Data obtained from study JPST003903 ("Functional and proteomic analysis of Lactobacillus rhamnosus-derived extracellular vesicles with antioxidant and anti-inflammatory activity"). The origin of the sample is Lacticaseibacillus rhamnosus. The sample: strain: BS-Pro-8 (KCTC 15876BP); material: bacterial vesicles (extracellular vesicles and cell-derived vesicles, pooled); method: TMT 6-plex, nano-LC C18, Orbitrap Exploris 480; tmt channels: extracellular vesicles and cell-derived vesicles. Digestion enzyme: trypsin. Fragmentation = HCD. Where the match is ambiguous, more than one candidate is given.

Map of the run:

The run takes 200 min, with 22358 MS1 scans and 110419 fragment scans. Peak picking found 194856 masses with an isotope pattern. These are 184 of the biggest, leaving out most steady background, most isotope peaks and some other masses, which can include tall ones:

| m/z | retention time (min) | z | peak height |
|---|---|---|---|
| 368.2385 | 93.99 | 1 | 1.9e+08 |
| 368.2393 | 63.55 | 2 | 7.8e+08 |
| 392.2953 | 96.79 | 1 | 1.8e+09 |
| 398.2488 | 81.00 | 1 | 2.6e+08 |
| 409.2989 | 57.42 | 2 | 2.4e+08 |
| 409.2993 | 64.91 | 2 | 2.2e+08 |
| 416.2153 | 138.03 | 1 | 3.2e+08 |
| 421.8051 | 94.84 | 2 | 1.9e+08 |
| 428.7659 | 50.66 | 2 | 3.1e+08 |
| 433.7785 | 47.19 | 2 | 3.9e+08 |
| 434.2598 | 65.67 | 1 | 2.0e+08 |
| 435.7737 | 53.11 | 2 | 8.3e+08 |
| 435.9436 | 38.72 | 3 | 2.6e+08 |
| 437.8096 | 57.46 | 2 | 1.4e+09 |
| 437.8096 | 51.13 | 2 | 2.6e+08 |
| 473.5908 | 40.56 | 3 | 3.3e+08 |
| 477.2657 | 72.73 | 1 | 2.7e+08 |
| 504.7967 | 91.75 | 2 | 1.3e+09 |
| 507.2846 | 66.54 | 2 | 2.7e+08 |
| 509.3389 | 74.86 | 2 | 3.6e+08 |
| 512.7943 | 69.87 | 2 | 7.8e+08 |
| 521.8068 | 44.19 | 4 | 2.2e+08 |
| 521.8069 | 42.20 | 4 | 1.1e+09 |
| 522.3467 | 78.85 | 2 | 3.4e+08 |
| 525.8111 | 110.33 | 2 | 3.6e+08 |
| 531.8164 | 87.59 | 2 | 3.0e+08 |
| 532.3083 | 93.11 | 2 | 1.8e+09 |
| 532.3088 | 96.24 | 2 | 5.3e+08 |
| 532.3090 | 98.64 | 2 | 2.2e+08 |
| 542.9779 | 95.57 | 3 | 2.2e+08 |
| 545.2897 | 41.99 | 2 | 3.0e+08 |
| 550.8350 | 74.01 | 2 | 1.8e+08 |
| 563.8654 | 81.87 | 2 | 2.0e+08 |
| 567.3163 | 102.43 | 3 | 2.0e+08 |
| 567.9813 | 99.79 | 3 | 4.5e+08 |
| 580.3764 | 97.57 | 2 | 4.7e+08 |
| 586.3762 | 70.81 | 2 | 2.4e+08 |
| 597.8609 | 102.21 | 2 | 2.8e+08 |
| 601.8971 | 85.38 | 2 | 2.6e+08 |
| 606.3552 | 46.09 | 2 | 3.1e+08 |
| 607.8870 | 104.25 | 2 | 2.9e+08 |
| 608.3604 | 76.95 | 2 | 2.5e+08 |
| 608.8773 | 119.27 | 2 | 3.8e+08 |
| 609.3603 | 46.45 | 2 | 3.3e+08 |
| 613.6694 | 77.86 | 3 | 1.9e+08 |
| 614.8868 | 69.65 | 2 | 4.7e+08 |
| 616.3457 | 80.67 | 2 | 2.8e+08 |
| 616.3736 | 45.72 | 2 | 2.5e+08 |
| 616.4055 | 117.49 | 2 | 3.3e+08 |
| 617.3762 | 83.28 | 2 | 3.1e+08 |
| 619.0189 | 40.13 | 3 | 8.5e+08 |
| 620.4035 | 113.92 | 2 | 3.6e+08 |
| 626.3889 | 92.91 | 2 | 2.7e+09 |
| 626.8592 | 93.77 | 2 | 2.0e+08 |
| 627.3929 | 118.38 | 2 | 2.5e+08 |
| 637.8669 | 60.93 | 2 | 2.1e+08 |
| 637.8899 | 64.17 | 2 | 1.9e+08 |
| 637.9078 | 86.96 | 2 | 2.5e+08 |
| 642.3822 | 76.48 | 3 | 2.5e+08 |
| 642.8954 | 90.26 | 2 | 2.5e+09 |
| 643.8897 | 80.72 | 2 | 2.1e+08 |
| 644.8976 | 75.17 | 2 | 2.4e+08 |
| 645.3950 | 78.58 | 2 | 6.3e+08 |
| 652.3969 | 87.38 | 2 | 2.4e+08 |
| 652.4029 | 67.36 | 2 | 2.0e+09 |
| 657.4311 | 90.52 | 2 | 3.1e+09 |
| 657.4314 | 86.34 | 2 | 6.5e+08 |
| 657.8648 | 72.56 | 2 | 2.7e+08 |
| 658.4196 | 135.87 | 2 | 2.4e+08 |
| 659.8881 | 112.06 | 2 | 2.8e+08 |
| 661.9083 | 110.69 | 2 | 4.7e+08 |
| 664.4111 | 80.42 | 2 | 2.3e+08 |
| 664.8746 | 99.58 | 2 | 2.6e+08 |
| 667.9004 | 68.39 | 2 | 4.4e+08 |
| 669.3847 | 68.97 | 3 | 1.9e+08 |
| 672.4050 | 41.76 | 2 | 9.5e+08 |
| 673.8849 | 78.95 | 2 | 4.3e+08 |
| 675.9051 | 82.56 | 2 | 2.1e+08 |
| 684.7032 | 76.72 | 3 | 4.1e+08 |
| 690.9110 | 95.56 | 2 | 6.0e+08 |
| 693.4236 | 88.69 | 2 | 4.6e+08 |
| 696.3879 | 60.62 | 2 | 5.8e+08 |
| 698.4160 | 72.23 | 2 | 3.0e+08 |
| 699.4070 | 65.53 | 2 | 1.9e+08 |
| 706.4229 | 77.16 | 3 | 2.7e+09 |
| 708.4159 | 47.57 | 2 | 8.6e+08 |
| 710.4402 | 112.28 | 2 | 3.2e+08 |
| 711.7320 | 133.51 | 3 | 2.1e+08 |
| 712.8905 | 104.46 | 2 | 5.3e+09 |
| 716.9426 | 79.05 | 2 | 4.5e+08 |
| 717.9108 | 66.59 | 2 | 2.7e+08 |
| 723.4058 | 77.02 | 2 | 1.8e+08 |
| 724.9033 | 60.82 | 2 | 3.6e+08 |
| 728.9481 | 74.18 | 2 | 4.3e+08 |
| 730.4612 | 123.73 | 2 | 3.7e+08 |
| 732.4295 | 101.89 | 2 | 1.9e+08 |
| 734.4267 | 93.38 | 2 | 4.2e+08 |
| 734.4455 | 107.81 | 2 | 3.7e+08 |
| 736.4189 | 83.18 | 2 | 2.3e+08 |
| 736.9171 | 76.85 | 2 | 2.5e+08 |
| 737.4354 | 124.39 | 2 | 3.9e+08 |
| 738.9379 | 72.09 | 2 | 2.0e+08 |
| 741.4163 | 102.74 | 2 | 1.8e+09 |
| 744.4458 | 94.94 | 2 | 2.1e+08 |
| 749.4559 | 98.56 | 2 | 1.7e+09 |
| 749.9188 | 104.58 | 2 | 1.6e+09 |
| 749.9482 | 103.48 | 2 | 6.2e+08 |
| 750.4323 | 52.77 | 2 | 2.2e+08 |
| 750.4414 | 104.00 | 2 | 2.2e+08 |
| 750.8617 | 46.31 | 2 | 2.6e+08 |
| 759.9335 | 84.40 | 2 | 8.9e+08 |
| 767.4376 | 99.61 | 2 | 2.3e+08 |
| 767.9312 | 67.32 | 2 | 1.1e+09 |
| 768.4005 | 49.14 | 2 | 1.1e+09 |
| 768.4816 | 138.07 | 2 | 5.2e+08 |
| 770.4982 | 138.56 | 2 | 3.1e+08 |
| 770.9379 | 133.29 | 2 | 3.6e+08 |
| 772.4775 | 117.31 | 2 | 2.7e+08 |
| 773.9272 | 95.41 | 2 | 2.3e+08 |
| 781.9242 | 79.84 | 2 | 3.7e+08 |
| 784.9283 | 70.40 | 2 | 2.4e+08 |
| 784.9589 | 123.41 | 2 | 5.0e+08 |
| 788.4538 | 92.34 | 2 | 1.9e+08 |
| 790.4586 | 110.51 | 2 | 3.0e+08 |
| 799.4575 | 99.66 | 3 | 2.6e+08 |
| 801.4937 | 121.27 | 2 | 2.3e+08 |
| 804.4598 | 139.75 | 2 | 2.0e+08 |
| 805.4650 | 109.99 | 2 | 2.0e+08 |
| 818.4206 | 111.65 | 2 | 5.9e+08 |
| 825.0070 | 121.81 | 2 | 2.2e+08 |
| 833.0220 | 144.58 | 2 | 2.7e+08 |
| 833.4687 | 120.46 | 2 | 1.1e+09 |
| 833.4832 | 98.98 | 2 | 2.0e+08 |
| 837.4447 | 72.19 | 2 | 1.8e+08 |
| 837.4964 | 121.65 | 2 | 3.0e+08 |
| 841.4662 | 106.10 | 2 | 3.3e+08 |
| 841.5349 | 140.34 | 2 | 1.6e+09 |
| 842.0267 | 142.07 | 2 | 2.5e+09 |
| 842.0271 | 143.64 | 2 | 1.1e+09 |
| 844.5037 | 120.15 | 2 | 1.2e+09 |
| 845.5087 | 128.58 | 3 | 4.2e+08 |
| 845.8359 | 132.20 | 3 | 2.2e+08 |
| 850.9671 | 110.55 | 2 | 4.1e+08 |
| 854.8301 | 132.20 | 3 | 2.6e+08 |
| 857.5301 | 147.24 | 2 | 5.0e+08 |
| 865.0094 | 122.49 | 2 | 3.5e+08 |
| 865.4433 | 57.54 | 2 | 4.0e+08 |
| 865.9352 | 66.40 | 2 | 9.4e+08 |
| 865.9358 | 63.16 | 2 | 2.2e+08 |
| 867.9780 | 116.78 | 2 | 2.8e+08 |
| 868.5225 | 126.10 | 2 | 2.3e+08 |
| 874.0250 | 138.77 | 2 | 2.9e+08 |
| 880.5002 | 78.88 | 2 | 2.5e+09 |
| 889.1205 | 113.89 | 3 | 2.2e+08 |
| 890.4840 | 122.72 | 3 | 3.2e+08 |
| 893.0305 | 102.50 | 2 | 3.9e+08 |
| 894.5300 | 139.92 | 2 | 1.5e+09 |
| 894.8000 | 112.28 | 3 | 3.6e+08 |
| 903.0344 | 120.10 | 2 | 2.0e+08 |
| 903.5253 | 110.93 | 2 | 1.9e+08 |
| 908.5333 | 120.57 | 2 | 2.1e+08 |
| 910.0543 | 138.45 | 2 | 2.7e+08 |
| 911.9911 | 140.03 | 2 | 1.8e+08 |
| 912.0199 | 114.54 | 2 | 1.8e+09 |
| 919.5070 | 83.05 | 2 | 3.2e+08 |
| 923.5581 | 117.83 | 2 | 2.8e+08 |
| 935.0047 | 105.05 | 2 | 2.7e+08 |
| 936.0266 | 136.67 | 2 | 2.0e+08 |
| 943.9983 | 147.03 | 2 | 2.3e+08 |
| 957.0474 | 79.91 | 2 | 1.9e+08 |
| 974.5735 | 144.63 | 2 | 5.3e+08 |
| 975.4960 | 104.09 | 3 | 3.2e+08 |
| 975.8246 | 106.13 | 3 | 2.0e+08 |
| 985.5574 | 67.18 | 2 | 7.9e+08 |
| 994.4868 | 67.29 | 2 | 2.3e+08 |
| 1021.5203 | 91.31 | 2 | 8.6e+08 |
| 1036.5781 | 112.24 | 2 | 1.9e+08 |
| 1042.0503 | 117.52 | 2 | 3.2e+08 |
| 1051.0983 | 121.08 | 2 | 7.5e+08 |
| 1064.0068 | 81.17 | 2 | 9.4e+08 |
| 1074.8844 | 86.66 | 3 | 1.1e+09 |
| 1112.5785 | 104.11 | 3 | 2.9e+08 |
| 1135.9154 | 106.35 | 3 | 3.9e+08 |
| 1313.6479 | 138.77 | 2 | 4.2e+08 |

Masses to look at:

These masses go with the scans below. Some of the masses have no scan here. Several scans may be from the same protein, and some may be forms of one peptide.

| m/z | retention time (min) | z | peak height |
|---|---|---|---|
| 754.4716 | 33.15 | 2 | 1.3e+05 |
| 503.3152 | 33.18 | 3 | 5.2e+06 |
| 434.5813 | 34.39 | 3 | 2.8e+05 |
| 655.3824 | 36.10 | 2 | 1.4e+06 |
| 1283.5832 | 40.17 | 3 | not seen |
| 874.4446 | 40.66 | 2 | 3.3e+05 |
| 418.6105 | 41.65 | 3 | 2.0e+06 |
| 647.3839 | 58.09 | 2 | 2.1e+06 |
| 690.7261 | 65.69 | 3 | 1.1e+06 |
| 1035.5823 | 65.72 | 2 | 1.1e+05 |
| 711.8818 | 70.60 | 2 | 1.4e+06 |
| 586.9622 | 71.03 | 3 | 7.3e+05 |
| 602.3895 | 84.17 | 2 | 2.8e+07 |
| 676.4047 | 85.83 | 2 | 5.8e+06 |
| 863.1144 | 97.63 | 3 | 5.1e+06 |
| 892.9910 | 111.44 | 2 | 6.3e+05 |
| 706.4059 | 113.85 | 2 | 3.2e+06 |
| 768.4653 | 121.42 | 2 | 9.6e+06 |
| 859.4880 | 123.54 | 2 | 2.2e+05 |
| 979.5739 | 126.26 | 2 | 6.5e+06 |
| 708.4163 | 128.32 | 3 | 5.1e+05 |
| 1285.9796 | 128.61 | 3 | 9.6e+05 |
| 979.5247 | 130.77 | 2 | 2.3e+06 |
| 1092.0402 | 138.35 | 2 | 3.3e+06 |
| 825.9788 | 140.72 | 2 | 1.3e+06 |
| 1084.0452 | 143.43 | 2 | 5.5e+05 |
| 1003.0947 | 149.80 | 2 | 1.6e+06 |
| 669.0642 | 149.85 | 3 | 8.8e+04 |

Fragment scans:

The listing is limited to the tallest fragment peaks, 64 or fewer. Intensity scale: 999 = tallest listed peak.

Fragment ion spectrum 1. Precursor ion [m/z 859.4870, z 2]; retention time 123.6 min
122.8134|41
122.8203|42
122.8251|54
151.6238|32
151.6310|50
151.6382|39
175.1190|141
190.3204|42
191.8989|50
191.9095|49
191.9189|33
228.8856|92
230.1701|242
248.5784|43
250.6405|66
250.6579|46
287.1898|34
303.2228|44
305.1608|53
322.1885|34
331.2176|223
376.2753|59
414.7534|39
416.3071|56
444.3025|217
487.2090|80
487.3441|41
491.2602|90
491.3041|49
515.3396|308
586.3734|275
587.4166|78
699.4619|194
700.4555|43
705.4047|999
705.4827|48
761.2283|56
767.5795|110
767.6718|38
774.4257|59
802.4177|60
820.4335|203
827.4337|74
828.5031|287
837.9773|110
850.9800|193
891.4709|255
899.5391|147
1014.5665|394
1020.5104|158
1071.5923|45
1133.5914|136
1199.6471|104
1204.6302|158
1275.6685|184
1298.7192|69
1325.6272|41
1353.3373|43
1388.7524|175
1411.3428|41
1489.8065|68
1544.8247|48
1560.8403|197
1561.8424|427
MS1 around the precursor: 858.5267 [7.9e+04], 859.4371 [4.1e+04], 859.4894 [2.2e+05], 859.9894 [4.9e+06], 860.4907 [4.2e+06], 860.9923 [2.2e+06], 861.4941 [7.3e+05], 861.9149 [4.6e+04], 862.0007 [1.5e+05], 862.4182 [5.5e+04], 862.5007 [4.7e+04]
Peak identities:
705.4047: y6
515.3396: b3
828.5031: b6
586.3734: b4
230.1701: cleaved tag
331.2176: b1
444.3025: b2
699.4619: b5
850.9800: precursor-NH3 2+
899.5391: b7
175.1190: y1
802.4177: y7-NH3
416.3071: a2
305.1608: y2-NH3
303.2228: a1
487.3441: a3
322.1885: y2
Proposed sequence: [+229.1629]-TLAALEANGQVVFR
Certainty: 90%

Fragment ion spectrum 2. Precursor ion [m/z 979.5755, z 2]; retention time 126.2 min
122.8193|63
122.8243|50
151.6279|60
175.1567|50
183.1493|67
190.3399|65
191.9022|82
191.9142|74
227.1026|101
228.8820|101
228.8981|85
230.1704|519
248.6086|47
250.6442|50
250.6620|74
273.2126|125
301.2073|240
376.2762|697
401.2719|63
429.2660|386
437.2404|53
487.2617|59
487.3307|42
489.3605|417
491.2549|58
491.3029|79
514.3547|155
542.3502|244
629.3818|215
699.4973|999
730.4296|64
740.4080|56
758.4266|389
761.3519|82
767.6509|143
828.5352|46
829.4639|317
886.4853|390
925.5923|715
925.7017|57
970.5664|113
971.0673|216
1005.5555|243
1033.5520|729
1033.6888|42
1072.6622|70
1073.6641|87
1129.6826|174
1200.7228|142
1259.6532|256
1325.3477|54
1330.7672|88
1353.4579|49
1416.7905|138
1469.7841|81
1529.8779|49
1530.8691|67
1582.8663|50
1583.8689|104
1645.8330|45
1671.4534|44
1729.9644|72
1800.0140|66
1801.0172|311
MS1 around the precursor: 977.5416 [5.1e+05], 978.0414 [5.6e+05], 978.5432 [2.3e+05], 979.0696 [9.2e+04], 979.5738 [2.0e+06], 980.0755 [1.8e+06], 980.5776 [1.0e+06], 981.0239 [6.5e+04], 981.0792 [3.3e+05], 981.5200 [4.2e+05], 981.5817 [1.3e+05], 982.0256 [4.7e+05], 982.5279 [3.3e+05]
Peak identities:
699.4973: y4
1033.5520: b8
925.5923: y6
376.2762: y1
230.1704: cleaved tag
489.3605: y2
886.4853: b7
758.4266: b5
429.2660: b2
829.4639: b6
1259.6532: b10
542.3502: b3
1005.5555: a8
301.2073: b1
971.0673: precursor-NH3 2+
629.3818: b4
1129.6826: y8
514.3547: a3
1200.7228: y9
1416.7905: y11
273.2126: a1
970.5664: precursor-H2O 2+
227.1026: internal-PE
1073.6641: y7 iso1
1469.7841: b12
1072.6622: y7
1530.8691: y12 iso1
730.4296: a5
401.2719: a2
740.4080: b5-H2O
437.2404: internal-PEPI
1582.8663: b13
1529.8779: y12
828.5352: y5
Proposed sequence: [+229.1629]-AQLSEAGFPEPIIK[+229.1629]
Certainty: 99%

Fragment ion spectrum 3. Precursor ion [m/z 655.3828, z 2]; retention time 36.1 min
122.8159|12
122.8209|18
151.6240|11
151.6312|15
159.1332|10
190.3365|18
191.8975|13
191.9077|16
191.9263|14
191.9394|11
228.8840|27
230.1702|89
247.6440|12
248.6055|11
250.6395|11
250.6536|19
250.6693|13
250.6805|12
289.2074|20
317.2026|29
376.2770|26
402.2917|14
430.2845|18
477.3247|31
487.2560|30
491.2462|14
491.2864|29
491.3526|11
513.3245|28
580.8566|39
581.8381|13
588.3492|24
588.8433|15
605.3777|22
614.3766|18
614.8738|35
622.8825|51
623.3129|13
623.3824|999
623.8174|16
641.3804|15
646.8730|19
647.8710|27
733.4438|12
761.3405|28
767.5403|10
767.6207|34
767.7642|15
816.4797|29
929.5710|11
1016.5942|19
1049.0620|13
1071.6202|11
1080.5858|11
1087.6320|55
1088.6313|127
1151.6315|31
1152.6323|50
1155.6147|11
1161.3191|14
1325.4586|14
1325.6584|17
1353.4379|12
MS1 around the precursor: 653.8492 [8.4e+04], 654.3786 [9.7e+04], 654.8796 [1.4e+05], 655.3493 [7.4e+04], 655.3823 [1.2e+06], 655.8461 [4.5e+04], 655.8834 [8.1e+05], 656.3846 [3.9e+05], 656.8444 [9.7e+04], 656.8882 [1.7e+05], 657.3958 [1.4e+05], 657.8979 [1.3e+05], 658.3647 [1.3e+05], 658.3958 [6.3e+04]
Peak identities:
623.3824: precursor-CH4SO 2+
230.1702: cleaved tag
477.3247: y2
816.4797: y5-CH4SO
317.2026: b1
513.3245: b3-CH4SO
376.2770: y1
588.3492: y3-NH3
605.3777: y3
289.2074: a1
646.8730: precursor-NH3 2+
430.2845: b2
641.3804: b4-CH4SO
402.2917: a2
733.4438: y4
Proposed sequence: [+229.1629]-SLM[+15.9949]QQTK[+229.1629]
Certainty: 90%

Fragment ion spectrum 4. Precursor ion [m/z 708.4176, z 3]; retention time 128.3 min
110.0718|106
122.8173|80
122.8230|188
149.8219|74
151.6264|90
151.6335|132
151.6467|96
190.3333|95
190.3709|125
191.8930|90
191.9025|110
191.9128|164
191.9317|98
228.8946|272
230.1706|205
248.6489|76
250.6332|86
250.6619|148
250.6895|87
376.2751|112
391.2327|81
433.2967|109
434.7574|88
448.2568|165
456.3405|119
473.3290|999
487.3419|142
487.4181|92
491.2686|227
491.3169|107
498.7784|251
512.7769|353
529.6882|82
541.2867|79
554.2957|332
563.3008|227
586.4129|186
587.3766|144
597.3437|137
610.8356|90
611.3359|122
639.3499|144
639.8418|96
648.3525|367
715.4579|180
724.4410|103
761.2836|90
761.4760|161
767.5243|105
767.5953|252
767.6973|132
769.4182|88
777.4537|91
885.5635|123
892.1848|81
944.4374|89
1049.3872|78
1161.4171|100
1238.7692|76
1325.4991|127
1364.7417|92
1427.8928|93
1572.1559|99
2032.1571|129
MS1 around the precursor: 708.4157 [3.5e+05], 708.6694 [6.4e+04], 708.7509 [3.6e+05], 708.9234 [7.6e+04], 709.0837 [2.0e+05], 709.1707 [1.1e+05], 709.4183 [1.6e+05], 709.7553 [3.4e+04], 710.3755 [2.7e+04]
Peak identities:
473.3290: y2
648.3525: b10 2+
512.7769: b7 2+
554.2957: b8-H2O 2+
563.3008: b8 2+
230.1706: cleaved tag
586.4129: y3
715.4579: y4
448.2568: b6 2+
587.3766: b3
639.3499: b10-H2O 2+
885.5635: y6
611.3359: b9-NH3 2+
456.3405: b2
376.2751: y1
491.3169: y7-NH3 2+
110.0718: imm. H
724.4410: b4
639.8418: b10-NH3 2+
610.8356: b9-H2O 2+
769.4182: b12 2+
391.2327: b5 2+
Proposed sequence: [+229.1629]-IIMHGNETLGIELPK[+229.1629]
Certainty: 99%

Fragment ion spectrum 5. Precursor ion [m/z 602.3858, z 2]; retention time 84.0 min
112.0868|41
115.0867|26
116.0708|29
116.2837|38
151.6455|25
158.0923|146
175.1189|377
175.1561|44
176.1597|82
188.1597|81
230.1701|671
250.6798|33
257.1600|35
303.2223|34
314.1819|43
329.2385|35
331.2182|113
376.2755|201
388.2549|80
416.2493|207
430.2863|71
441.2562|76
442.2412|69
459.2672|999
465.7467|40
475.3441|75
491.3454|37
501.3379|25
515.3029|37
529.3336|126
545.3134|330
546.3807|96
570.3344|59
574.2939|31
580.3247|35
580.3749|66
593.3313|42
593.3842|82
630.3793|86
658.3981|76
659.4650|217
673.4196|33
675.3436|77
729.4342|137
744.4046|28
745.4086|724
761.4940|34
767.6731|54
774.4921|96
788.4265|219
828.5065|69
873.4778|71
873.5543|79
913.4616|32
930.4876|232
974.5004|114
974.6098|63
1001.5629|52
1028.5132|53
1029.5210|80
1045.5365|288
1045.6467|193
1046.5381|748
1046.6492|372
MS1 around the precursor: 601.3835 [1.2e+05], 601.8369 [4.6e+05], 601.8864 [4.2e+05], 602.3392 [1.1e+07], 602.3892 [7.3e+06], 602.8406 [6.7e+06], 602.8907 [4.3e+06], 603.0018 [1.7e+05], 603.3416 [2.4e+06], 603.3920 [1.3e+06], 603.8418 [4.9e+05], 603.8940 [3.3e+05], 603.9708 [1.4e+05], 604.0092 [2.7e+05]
Peak identities:
230.1701: cleaved tag
545.3134: b3
659.4650: y4
376.2755: y1
729.4342: b5
331.2182: b1
774.4921: y5
546.3807: y3
593.3842: precursor-H2O 2+
873.5543: y6
658.3981: b4
475.3441: y2
430.2863: b2
828.5065: b6
303.2223: a1
Proposed sequence: [+229.1629]-TVDLAVK[+229.1629]
Certainty: 90%

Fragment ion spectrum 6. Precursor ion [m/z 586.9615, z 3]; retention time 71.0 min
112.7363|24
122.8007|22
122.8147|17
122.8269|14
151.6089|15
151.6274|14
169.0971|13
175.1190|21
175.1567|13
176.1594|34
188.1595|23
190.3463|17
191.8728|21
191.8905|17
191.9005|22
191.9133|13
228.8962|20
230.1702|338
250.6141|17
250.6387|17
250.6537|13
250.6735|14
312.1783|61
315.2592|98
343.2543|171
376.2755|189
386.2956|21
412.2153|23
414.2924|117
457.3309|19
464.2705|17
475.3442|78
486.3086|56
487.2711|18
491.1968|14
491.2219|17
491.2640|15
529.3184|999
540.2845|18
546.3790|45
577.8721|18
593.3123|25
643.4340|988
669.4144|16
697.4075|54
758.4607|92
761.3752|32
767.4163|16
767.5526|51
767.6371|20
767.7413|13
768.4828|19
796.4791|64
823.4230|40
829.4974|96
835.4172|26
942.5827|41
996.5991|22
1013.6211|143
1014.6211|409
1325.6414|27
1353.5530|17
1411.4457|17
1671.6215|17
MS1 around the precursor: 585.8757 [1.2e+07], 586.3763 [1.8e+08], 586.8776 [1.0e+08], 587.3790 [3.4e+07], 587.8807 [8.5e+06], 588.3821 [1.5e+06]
Peak identities:
230.1702: cleaved tag
312.1783: y2
823.4230: y6
761.3752: b5-NH3
835.4172: b6
593.3123: b3
412.2153: y6 2+
175.1190: y1
540.2845: y4
464.2705: b2
Proposed sequence: [+229.1629]-AYEQGGTPWLDHR
Certainty: 90%

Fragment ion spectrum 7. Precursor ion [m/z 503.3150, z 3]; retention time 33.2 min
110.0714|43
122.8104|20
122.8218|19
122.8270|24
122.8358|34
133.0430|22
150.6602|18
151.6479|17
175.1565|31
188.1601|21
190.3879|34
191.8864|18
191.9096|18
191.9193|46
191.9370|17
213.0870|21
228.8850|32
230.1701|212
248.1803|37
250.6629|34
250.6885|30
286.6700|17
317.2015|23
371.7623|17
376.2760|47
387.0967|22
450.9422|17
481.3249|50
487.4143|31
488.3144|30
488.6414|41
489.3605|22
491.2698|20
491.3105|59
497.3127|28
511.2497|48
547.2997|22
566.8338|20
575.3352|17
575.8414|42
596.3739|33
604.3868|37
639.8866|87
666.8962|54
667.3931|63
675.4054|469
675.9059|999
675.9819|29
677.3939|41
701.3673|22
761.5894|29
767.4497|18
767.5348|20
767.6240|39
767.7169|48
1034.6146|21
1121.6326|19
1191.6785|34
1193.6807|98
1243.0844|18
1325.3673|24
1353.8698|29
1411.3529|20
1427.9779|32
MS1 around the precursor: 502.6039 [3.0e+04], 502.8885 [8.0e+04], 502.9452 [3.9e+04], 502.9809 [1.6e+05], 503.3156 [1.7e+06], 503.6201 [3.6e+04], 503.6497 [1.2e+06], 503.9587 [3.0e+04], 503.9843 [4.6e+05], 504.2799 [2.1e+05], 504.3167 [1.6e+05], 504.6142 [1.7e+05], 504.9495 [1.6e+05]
Peak identities:
230.1701: cleaved tag
481.3249: y4 2+
376.2760: y1
604.3868: y3
596.3739: y6 2+
497.3127: precursor-H2O 3+
317.2015: b1
547.2997: b3
566.8338: b6 2+
Proposed sequence: [+229.1629]-STEK[+229.1629]VEK[+229.1629]
Certainty: 90%

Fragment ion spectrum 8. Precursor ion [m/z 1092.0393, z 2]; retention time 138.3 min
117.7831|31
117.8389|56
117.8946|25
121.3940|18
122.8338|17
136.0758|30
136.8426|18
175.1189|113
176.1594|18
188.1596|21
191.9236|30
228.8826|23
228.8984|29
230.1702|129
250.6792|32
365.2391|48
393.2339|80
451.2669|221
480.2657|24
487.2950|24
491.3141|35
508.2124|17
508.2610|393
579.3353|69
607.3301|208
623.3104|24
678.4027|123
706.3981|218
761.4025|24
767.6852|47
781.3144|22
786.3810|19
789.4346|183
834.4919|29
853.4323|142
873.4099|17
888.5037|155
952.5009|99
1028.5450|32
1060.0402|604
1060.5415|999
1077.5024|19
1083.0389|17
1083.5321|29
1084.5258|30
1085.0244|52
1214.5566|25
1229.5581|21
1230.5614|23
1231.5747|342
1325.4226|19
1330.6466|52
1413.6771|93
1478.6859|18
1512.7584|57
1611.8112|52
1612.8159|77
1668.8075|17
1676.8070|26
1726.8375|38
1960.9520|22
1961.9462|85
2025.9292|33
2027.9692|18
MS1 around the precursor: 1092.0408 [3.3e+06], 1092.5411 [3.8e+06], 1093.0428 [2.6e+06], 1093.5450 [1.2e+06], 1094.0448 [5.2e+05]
Peak identities:
1060.5415: precursor-CH4SO 2+ iso1
1060.0402: precursor-CH4SO 2+
508.2610: b2
1231.5747: y11
451.2669: y3
706.3981: b4
607.3301: b3
789.4346: b5-CH4SO
888.5037: b6-CH4SO
853.4323: b5
230.1702: cleaved tag
678.4027: a4
175.1189: y1
952.5009: b6
1413.6771: y13-CH4SO
393.2339: b1
1612.8159: y15-CH4SO iso1
579.3353: a3
1512.7584: y14-CH4SO
1330.6466: y12
1611.8112: y15-CH4SO
365.2391: a1
1726.8375: y16-CH4SO
136.0758: imm. Y
1083.5321: precursor-NH3 2+
1214.5566: y11-NH3
623.3104: y5
480.2657: a2
1077.5024: y9
786.3810: y6
1083.0389: precursor-H2O 2+
1668.8075: b14-CH4SO
873.4099: y7
Proposed sequence: [+229.1629]-YDVVM[+15.9949]VPGGFSYGDYLR
Certainty: 99%

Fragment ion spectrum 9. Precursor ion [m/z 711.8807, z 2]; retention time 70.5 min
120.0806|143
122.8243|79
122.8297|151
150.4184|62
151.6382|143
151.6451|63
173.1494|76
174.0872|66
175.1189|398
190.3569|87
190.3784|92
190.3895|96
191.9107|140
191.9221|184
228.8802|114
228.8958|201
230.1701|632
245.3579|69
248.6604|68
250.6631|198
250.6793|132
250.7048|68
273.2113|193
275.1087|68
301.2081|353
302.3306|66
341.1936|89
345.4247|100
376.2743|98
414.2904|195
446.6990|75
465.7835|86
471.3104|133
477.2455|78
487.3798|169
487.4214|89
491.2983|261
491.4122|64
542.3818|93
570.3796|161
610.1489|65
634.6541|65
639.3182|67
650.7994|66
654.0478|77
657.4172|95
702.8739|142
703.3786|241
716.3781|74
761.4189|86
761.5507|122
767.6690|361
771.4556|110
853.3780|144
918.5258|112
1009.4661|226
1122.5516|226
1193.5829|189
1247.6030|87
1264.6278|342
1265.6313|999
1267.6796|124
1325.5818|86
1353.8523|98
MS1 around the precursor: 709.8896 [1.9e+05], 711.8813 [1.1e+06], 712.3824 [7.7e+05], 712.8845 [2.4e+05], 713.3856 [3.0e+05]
Peak identities:
230.1701: cleaved tag
175.1189: y1
301.2081: b1
703.3786: precursor-H2O 2+ iso1
1122.5516: y10
1009.4661: y9
414.2904: b2
273.2113: a1
570.3796: b4
853.3780: y7
120.0806: imm. F
702.8739: precursor-H2O 2+
471.3104: b3
918.5258: b7
771.4556: b6
657.4172: b5
542.3818: a4
Proposed sequence: [+229.1629]-AIGVSNFNSER
Certainty: 99%

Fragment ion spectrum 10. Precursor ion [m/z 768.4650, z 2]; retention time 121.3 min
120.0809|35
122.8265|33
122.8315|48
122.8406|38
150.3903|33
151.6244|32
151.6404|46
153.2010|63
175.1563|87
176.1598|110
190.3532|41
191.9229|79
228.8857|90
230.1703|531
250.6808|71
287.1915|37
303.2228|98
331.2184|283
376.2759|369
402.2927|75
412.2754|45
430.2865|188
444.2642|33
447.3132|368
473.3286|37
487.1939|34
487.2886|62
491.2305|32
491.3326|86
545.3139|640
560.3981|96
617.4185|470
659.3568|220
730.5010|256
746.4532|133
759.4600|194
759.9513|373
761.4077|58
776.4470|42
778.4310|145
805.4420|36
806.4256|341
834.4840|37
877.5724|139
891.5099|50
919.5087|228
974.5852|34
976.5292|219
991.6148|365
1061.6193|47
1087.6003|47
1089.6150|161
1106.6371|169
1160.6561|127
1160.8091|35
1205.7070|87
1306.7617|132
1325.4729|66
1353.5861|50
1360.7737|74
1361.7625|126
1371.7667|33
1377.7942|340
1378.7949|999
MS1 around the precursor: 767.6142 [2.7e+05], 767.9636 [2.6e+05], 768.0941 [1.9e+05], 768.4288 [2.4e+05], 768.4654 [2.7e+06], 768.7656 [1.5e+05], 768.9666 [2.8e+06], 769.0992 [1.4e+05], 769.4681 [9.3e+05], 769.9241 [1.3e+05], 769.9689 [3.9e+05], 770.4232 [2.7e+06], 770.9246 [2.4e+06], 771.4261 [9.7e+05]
Peak identities:
545.3139: b3
230.1703: cleaved tag
617.4185: y4
759.9513: precursor-NH3 2+
376.2759: y1
447.3132: y2
991.6148: y7
806.4256: b5
331.2184: b1
730.5010: y5
919.5087: b6
659.3568: b4
976.5292: b7
759.4600: precursor-H2O 2+
430.2865: b2
1106.6371: y8
1089.6150: b8
778.4310: a5
877.5724: y6
1160.6561: b9
303.2228: a1
560.3981: y3
1205.7070: y9
402.2927: a2
891.5099: a6
1061.6193: a8
412.2754: b2-H2O
120.0809: imm. F
974.5852: y7-NH3
Proposed sequence: [+229.1629]-TVDNFIGLAK[+229.1629]
Certainty: 99%

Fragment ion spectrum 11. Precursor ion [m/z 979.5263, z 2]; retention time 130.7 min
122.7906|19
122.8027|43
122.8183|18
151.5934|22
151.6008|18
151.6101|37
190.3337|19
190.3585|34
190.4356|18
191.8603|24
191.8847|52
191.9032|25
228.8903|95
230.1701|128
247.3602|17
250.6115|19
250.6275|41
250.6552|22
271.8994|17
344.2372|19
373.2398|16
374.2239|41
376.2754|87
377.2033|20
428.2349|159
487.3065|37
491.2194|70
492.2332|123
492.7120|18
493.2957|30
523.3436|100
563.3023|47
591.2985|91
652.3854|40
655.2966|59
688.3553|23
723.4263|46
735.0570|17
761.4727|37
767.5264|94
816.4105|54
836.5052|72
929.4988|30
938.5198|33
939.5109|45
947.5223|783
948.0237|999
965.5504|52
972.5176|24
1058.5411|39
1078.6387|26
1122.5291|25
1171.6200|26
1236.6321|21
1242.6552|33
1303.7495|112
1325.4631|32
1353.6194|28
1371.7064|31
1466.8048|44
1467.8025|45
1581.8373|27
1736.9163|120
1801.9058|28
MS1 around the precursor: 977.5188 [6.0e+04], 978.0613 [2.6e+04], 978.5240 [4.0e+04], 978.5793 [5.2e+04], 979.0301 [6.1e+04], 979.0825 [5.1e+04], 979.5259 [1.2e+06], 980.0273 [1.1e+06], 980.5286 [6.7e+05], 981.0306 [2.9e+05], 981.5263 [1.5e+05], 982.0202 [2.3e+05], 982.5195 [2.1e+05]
Peak identities:
948.0237: precursor-CH4SO 2+ iso1
947.5223: precursor-CH4SO 2+
428.2349: b2-CH4SO
230.1701: cleaved tag
492.2332: b2
1303.7495: y9
523.3436: y2
591.2985: b3-CH4SO
376.2754: y1
836.5052: y5
655.2966: b3
816.4105: b5-CH4SO
965.5504: y6
723.4263: y4
1467.8025: y10 iso1
1466.8048: y10
652.3854: y3
1058.5411: b7-CH4SO
1242.6552: b9-CH4SO
1371.7064: b10-CH4SO
929.4988: b6-CH4SO
1581.8373: y11
1171.6200: b8-CH4SO
1078.6387: y7
1122.5291: b7
377.2033: b1
Proposed sequence: [+229.1629]-M[+15.9949]DYPQLELAEFK[+229.1629]
Certainty: 99%

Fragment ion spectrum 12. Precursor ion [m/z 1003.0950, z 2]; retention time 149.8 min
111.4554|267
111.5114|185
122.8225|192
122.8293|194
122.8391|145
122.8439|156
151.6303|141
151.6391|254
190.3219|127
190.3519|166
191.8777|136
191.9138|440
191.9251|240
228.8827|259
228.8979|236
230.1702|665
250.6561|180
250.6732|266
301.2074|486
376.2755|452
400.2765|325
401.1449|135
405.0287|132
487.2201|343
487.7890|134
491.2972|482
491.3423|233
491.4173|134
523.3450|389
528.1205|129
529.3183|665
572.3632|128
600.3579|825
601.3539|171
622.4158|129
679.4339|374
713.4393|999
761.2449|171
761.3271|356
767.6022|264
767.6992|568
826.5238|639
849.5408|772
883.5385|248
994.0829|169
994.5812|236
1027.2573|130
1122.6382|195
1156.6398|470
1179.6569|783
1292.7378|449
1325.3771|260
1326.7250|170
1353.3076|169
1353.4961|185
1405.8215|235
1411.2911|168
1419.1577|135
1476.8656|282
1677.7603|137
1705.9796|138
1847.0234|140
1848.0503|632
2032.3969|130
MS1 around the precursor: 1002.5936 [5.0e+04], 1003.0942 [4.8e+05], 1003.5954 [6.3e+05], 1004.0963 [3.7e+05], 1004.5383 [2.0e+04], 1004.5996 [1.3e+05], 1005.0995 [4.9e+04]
Peak identities:
713.4393: b5
600.3579: b4
1179.6569: y10
849.5408: y6
230.1702: cleaved tag
529.3183: b3
826.5238: b6
301.2074: b1
1156.6398: b10
376.2755: y1
1292.7378: y11
523.3450: y2
679.4339: y4
400.2765: b2
1476.8656: y13
883.5385: b7
994.5812: precursor-NH3 2+
1405.8215: y12
1122.6382: y9
994.0829: precursor-H2O 2+
622.4158: y3
572.3632: a4
Proposed sequence: [+229.1629]-AVEALLGGTDGLGVFK[+229.1629]
Certainty: 99%

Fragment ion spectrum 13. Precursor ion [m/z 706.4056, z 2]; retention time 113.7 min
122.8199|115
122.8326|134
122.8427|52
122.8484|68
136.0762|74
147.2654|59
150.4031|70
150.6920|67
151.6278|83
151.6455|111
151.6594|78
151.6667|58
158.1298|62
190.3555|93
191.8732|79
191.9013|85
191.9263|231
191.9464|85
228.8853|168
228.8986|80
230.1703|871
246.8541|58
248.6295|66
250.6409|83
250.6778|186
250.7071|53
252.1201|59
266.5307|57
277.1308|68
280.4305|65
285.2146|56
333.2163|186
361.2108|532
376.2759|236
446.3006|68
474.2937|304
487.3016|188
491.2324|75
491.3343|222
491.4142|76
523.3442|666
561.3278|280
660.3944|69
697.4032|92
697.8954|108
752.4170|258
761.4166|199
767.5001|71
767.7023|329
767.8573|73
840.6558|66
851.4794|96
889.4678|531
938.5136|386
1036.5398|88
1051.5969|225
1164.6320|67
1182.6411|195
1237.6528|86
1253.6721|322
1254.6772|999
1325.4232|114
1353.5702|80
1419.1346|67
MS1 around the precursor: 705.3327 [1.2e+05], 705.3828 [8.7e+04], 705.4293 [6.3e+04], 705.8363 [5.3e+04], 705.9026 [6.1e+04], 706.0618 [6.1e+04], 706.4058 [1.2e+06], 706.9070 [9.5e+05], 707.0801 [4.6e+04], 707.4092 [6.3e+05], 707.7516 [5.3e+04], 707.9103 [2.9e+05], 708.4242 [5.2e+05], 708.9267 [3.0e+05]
Peak identities:
230.1703: cleaved tag
523.3442: y2
361.2108: b1
889.4678: b6
938.5136: y6
474.2937: b2
561.3278: b3
752.4170: y4
376.2759: y1
1051.5969: y7
333.2163: a1
697.8954: precursor-NH3 2+
851.4794: y5
697.4032: precursor-H2O 2+
1036.5398: b7
660.3944: b4
446.3006: a2
Proposed sequence: [+229.1629]-MISVNDFK[+229.1629]
Certainty: 99%

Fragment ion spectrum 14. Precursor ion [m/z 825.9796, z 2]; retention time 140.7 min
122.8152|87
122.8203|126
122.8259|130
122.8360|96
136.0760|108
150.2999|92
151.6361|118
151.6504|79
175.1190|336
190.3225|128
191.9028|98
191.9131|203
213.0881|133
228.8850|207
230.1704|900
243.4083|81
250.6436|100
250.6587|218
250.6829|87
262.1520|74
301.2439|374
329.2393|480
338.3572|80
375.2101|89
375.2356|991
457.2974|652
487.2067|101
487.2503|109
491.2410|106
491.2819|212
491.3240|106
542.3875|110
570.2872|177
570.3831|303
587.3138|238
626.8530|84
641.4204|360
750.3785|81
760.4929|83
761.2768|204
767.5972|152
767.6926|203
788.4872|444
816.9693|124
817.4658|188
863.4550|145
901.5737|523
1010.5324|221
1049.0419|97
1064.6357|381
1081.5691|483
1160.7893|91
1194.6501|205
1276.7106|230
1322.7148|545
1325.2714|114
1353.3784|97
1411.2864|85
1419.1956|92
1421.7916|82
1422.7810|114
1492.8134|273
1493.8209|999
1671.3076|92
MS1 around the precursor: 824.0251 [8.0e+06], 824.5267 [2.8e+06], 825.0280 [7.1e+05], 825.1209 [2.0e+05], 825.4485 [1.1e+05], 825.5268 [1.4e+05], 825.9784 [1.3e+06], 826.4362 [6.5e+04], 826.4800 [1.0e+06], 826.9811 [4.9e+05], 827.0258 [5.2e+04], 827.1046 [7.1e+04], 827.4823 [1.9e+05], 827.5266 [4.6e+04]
Peak identities:
375.2356: y3
230.1704: cleaved tag
457.2974: b2
1322.7148: y11
901.5737: b6
1081.5691: y9
329.2393: b1
788.4872: b5
1064.6357: b7
301.2439: a1
641.4204: b4
175.1190: y1
570.3831: b3
587.3138: y5
1276.7106: b9
1010.5324: y8
1194.6501: y10
817.4658: precursor-NH3 2+
570.2872: y5-NH3
863.4550: y7
213.0881: internal-PD
816.9693: precursor-H2O 2+
542.3875: a3
136.0760: imm. Y
760.4929: a5
750.3785: y6
262.1520: y2
Proposed sequence: [+229.1629]-VQIAFLYPDISR
Certainty: 99%

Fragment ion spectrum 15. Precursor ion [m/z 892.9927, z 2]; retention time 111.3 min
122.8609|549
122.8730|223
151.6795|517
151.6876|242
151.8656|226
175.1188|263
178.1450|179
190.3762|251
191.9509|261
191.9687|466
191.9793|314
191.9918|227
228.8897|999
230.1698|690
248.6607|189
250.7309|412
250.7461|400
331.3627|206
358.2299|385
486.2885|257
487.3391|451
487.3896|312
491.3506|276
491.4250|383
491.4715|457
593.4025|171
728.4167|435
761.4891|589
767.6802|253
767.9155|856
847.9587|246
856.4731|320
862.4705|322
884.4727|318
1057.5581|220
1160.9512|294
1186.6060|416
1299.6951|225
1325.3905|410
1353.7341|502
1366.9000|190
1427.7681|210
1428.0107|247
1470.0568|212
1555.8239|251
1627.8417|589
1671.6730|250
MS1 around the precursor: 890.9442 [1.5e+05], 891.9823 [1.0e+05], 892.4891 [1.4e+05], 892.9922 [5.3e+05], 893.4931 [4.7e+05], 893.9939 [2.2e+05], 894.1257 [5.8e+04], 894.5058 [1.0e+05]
Peak identities:
230.1698: cleaved tag
728.4167: b4
1186.6060: y11
358.2299: b1
884.4727: precursor-NH3 2+
175.1188: y1
486.2885: b2
1299.6951: y12
1057.5581: y10
1427.7681: y13
Proposed sequence: [+229.1629]-QQIEAAEALALNER
Certainty: 90%

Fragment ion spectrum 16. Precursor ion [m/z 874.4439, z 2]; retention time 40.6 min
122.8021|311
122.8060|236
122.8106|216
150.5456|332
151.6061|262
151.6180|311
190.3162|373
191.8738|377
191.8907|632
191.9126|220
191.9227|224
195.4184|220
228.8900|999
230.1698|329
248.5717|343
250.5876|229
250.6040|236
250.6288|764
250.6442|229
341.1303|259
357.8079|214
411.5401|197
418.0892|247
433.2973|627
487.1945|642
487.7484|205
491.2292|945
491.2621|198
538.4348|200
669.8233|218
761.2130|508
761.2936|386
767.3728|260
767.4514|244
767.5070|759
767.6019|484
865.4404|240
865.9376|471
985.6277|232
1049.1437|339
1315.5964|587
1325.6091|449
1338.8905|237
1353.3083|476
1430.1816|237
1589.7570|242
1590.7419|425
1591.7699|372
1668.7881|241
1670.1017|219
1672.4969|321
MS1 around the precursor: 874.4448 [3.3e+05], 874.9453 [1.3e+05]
Peak identities: no assignments
Proposed sequence: no peptide assigned

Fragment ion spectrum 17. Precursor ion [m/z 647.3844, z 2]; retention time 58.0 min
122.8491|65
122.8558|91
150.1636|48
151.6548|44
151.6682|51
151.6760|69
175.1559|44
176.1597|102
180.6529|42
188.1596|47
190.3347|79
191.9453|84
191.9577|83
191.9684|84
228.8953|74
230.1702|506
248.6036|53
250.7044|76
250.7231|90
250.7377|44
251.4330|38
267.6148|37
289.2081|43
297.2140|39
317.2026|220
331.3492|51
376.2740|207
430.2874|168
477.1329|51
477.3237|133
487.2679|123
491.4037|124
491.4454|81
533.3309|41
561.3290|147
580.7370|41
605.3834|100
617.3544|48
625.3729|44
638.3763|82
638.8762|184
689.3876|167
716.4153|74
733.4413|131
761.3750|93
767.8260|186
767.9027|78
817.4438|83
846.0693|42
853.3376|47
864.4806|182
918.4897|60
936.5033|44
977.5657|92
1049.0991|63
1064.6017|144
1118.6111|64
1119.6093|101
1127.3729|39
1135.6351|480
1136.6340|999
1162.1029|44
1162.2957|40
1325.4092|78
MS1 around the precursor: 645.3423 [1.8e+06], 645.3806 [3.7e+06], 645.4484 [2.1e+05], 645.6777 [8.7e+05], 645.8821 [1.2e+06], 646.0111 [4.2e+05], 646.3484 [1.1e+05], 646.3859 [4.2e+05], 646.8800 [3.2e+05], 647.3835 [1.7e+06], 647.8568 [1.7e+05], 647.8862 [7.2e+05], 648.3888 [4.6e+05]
Compared with scan 3, the neutral mass is about 16.00 Da lighter. Recurring here: that scan's b1, b2, y1, y2, y3 and y4.
Peak identities:
230.1702: cleaved tag
317.2026: b1
376.2740: y1
638.8762: precursor-NH3 2+
864.4806: y5
430.2874: b2
689.3876: b4
561.3290: b3
477.3237: y2
733.4413: y4
605.3834: y3
977.5657: y6
817.4438: b5
638.3763: precursor-H2O 2+
716.4153: y4-NH3
918.4897: b6
289.2081: a1
533.3309: a3
Proposed sequence: [+229.1629]-SLMQQTK[+229.1629]
Certainty: 99%

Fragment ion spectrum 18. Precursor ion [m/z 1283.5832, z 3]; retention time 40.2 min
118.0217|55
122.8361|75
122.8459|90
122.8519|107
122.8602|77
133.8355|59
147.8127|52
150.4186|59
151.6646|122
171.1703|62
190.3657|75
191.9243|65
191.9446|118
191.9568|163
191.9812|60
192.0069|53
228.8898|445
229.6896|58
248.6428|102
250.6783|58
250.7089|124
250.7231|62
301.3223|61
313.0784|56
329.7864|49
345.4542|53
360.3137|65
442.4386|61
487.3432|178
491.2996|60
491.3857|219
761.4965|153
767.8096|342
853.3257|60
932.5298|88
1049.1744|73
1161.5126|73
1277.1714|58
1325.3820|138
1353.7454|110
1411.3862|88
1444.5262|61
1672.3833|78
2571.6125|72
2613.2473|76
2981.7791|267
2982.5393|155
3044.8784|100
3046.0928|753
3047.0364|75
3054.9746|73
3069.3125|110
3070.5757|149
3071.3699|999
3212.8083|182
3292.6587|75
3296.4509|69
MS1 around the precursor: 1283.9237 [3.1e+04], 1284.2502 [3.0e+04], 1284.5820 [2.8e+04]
Peak identities: no assignments
Proposed sequence: no confident match

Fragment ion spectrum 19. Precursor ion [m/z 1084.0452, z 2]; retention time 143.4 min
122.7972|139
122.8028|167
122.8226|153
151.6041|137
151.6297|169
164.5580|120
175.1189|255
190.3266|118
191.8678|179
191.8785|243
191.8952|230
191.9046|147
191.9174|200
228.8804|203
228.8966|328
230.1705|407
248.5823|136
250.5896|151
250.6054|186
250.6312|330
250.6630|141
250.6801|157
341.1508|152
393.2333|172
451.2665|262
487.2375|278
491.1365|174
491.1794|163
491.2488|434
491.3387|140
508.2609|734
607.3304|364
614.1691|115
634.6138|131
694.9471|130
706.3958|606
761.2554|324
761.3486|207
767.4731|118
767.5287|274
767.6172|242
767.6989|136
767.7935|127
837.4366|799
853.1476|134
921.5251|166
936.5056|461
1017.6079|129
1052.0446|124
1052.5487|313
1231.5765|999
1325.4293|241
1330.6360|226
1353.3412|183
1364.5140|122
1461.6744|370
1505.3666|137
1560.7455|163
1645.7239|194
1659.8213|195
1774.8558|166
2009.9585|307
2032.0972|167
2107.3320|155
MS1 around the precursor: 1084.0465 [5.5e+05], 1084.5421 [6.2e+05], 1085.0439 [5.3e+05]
Relative to scan 8, the neutral mass is about 15.99 Da lighter. Recurring here: scan 8's b1, b2, b3, b4, y1, y3, y11 and y12. Shifted by that mass: that scan's b5 to 837.4366, b6 to 936.5056.
Peak identities:
1231.5765: y11
837.4366: b5
508.2609: b2
706.3958: b4
936.5056: b6
230.1705: cleaved tag
1461.6744: y13
607.3304: b3
451.2665: y3
175.1189: y1
1330.6360: y12
1659.8213: y15
393.2333: b1
1774.8558: y16
1560.7455: y14
Proposed sequence: [+229.1629]-YDVVMVPGGFSYGDYLR
Certainty: 99%

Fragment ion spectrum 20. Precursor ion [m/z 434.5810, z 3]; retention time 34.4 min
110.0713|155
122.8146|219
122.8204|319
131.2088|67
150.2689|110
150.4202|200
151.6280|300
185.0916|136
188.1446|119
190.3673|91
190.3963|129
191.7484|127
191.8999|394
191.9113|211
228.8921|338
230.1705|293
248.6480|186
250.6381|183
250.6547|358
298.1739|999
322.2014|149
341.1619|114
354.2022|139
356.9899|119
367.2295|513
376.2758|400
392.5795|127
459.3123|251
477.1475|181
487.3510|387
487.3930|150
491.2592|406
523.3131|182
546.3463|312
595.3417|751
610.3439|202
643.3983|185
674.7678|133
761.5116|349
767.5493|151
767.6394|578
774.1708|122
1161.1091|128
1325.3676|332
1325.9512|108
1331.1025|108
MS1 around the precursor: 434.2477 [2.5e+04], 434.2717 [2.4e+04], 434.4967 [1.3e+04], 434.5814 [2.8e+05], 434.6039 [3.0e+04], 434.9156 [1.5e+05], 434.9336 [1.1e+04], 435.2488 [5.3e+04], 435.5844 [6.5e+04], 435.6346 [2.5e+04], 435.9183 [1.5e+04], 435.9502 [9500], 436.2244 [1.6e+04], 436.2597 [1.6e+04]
Peak identities:
298.1739: b3 2+
595.3417: b3
367.2295: b1
376.2758: y1
546.3463: y3-CH4SO
230.1705: cleaved tag
459.3123: y2-CH4SO
610.3439: y3
643.3983: y4-CH4SO
523.3131: y2
110.0713: imm. H
322.2014: y4-CH4SO 2+
354.2022: y4 2+
Proposed sequence: [+229.1629]-HLDPSM[+15.9949]K[+229.1629]
Certainty: 80%

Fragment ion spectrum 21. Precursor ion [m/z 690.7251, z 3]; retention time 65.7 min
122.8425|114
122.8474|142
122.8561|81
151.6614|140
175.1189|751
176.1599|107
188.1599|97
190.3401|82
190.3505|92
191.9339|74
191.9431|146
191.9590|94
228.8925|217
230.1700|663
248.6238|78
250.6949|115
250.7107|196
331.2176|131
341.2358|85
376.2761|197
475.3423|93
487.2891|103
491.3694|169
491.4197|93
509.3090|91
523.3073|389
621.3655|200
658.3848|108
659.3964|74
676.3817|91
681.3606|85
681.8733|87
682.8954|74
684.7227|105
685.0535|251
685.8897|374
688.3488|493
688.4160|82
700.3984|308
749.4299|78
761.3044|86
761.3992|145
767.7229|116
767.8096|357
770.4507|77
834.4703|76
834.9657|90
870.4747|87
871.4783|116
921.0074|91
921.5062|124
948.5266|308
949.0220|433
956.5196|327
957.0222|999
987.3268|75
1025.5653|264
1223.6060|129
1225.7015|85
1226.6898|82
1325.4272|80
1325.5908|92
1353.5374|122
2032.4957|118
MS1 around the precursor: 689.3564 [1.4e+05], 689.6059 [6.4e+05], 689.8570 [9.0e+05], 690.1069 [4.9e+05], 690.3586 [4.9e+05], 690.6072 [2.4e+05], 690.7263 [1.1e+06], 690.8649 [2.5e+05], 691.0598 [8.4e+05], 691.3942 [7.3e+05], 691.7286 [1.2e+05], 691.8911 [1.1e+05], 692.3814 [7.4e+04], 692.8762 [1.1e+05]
Peak identities:
175.1189: y1
230.1700: cleaved tag
688.3488: b5
949.0220: b14 2+ iso1
523.3073: b6 2+
685.8897: b9 2+
700.3984: y6
948.5266: b14 2+
1025.5653: y9
685.0535: precursor-NH3 3+
621.3655: b8 2+
331.2176: b1
684.7227: precursor-H2O 3+
834.9657: b12 2+ iso1
870.4747: y14 2+
749.4299: y11 2+
834.4703: b12 2+
Proposed sequence: [+229.1629]-TGANDK[+229.1629]PVEPVTIDR
Certainty: 99%

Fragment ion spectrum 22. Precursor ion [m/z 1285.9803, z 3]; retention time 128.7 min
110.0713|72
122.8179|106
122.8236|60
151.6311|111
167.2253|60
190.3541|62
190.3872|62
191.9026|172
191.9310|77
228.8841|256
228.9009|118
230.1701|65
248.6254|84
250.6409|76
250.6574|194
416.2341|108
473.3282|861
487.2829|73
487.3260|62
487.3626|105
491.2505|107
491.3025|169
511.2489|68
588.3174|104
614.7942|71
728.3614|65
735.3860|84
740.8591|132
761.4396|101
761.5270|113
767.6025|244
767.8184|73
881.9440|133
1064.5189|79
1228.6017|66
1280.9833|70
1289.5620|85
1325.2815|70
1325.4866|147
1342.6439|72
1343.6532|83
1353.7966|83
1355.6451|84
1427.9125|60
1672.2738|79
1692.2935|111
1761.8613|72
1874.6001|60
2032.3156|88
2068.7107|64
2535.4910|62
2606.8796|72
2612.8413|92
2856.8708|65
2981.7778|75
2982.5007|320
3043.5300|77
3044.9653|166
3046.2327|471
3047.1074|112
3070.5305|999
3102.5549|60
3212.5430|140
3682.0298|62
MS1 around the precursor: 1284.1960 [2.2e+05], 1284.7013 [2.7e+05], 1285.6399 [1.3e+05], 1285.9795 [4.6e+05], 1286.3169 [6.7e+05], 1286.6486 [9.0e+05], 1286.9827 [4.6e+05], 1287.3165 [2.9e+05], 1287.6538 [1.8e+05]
Peak identities:
473.3282: y2
1692.2935: b29 2+
416.2341: b2
588.3174: b4
1355.6451: b10
735.3860: b5
1343.6532: y10 iso1
1064.5189: b8
1342.6439: y10
110.0713: imm. H
230.1701: cleaved tag
Proposed sequence: [+229.1629]-ADTAFSNQYQVGEQLTLPIAHGEGNYYADPK[+229.1629]
Certainty: 60%

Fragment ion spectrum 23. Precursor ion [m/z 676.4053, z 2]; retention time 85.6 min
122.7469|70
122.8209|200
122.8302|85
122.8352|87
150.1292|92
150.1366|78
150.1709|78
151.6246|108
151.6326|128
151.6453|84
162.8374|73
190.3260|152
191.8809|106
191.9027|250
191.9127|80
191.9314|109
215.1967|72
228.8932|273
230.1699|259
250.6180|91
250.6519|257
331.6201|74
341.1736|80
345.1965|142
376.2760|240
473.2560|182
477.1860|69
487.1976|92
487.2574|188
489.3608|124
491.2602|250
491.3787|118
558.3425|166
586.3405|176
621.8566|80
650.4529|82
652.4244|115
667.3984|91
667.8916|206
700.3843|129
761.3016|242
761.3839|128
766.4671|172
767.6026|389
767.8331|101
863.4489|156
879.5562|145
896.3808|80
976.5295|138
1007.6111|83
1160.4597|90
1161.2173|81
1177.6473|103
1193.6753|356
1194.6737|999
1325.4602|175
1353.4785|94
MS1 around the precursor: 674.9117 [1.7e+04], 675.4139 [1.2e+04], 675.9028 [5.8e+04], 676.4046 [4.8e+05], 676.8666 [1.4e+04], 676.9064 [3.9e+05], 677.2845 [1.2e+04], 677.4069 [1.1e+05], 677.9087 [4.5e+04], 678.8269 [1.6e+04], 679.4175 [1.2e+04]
Peak identities:
230.1699: cleaved tag
376.2760: y1
667.8916: precursor-NH3 2+
473.2560: b2
586.3405: b3
766.4671: y4
558.3425: a3
863.4489: b5
879.5562: y5
345.1965: b1
976.5295: b6
700.3843: b4
489.3608: y2
652.4244: y3
667.3984: precursor-H2O 2+
1007.6111: y6
Proposed sequence: [+229.1629]-DQLNYLK[+229.1629]
Certainty: 99%

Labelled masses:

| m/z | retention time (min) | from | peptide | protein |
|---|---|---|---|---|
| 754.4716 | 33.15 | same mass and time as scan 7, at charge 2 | [+229.1629]-STEK[+229.1629]VEK[+229.1629] | efp |
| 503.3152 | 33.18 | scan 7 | [+229.1629]-STEK[+229.1629]VEK[+229.1629] | efp |
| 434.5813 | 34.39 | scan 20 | [+229.1629]-HLDPSM[+15.9949]K[+229.1629] (uncertain) | Peptidyl-prolyl cis-trans isomerase (A0A171J2X4), if the peptide is right |
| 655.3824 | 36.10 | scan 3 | [+229.1629]-SLM[+15.9949]QQTK[+229.1629] | purQ |
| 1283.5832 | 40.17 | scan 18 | unlabelled | - |
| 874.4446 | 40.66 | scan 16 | unlabelled | - |
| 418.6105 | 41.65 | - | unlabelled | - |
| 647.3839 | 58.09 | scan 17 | [+229.1629]-SLMQQTK[+229.1629] | purQ |
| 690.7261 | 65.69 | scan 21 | [+229.1629]-TGANDK[+229.1629]PVEPVTIDR | Peptidyl-prolyl cis-trans isomerase (A0A171J2X4) |
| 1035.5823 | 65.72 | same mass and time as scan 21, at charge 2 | [+229.1629]-TGANDK[+229.1629]PVEPVTIDR | Peptidyl-prolyl cis-trans isomerase (A0A171J2X4) |
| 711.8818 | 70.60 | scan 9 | [+229.1629]-AIGVSNFNSER | Aldo/keto reductase (A0AAP8LWB9) |
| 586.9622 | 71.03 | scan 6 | [+229.1629]-AYEQGGTPWLDHR | Peptidyl-prolyl cis-trans isomerase (A0A171J2X4) |
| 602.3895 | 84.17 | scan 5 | [+229.1629]-TVDLAVK[+229.1629] | efp |
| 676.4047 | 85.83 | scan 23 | [+229.1629]-DQLNYLK[+229.1629] | efp |
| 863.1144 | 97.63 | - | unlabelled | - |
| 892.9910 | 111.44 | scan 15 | [+229.1629]-QQIEAAEALALNER | Uncharacterized protein (A0A7Y7UIC8) |
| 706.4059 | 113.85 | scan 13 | [+229.1629]-MISVNDFK[+229.1629] | efp |
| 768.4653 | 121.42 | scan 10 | [+229.1629]-TVDNFIGLAK[+229.1629] | Peptidyl-prolyl cis-trans isomerase (A0A171J2X4) |
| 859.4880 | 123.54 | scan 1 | [+229.1629]-TLAALEANGQVVFR | purQ |
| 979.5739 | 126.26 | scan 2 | [+229.1629]-AQLSEAGFPEPIIK[+229.1629] | Peptidyl-prolyl cis-trans isomerase (A0A171J2X4) |
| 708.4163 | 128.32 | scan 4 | [+229.1629]-IIMHGNETLGIELPK[+229.1629] | efp |
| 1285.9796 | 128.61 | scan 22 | [+229.1629]-ADTAFSNQYQVGEQLTLPIAHGEGNYYADPK[+229.1629] (uncertain) | purQ, if the peptide is right |
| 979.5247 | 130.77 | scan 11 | [+229.1629]-M[+15.9949]DYPQLELAEFK[+229.1629] | Peptidyl-prolyl cis-trans isomerase (A0A171J2X4) |
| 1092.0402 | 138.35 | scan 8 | [+229.1629]-YDVVM[+15.9949]VPGGFSYGDYLR | purQ |
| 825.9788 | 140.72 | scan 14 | [+229.1629]-VQIAFLYPDISR | Uncharacterized protein (A0A7Y7UIC8) |
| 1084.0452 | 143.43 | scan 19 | [+229.1629]-YDVVMVPGGFSYGDYLR | purQ |
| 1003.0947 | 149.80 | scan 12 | [+229.1629]-AVEALLGGTDGLGVFK[+229.1629] | purQ |
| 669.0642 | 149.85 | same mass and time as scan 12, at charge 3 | [+229.1629]-AVEALLGGTDGLGVFK[+229.1629] | purQ |

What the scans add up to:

- Scans 1, 3, 8, 12, 17 and 19: 4 peptides of Phosphoribosylformylglycinamidine synthase subunit PurQ (purQ, A0A2A5L5W4). These scans cover residues 42-58, 153-166 and 198-220 of its 228 residues. Scan 22 may belong here too.
- Scans 2, 6, 10, 11 and 21: 5 peptides of Peptidyl-prolyl cis-trans isomerase (E6L36_10910, A0A171J2X4). These scans cover residues 1-12, 37-46, 127-153 and 175-189 of its 194 residues. Scan 20 may belong here too.
- Scans 4, 5, 7, 13 and 23: 5 peptides of Elongation factor P (efp, A0AAX0K2Y9). These scans cover residues 1-8, 56-62, 100-106 and 113-134 of its 187 residues.
- Scans 14 and 15: 2 peptides of Uncharacterized protein (HWN39_01525, A0A7Y7UIC8). These scans cover residues 114-127 and 251-262 of its 301 residues.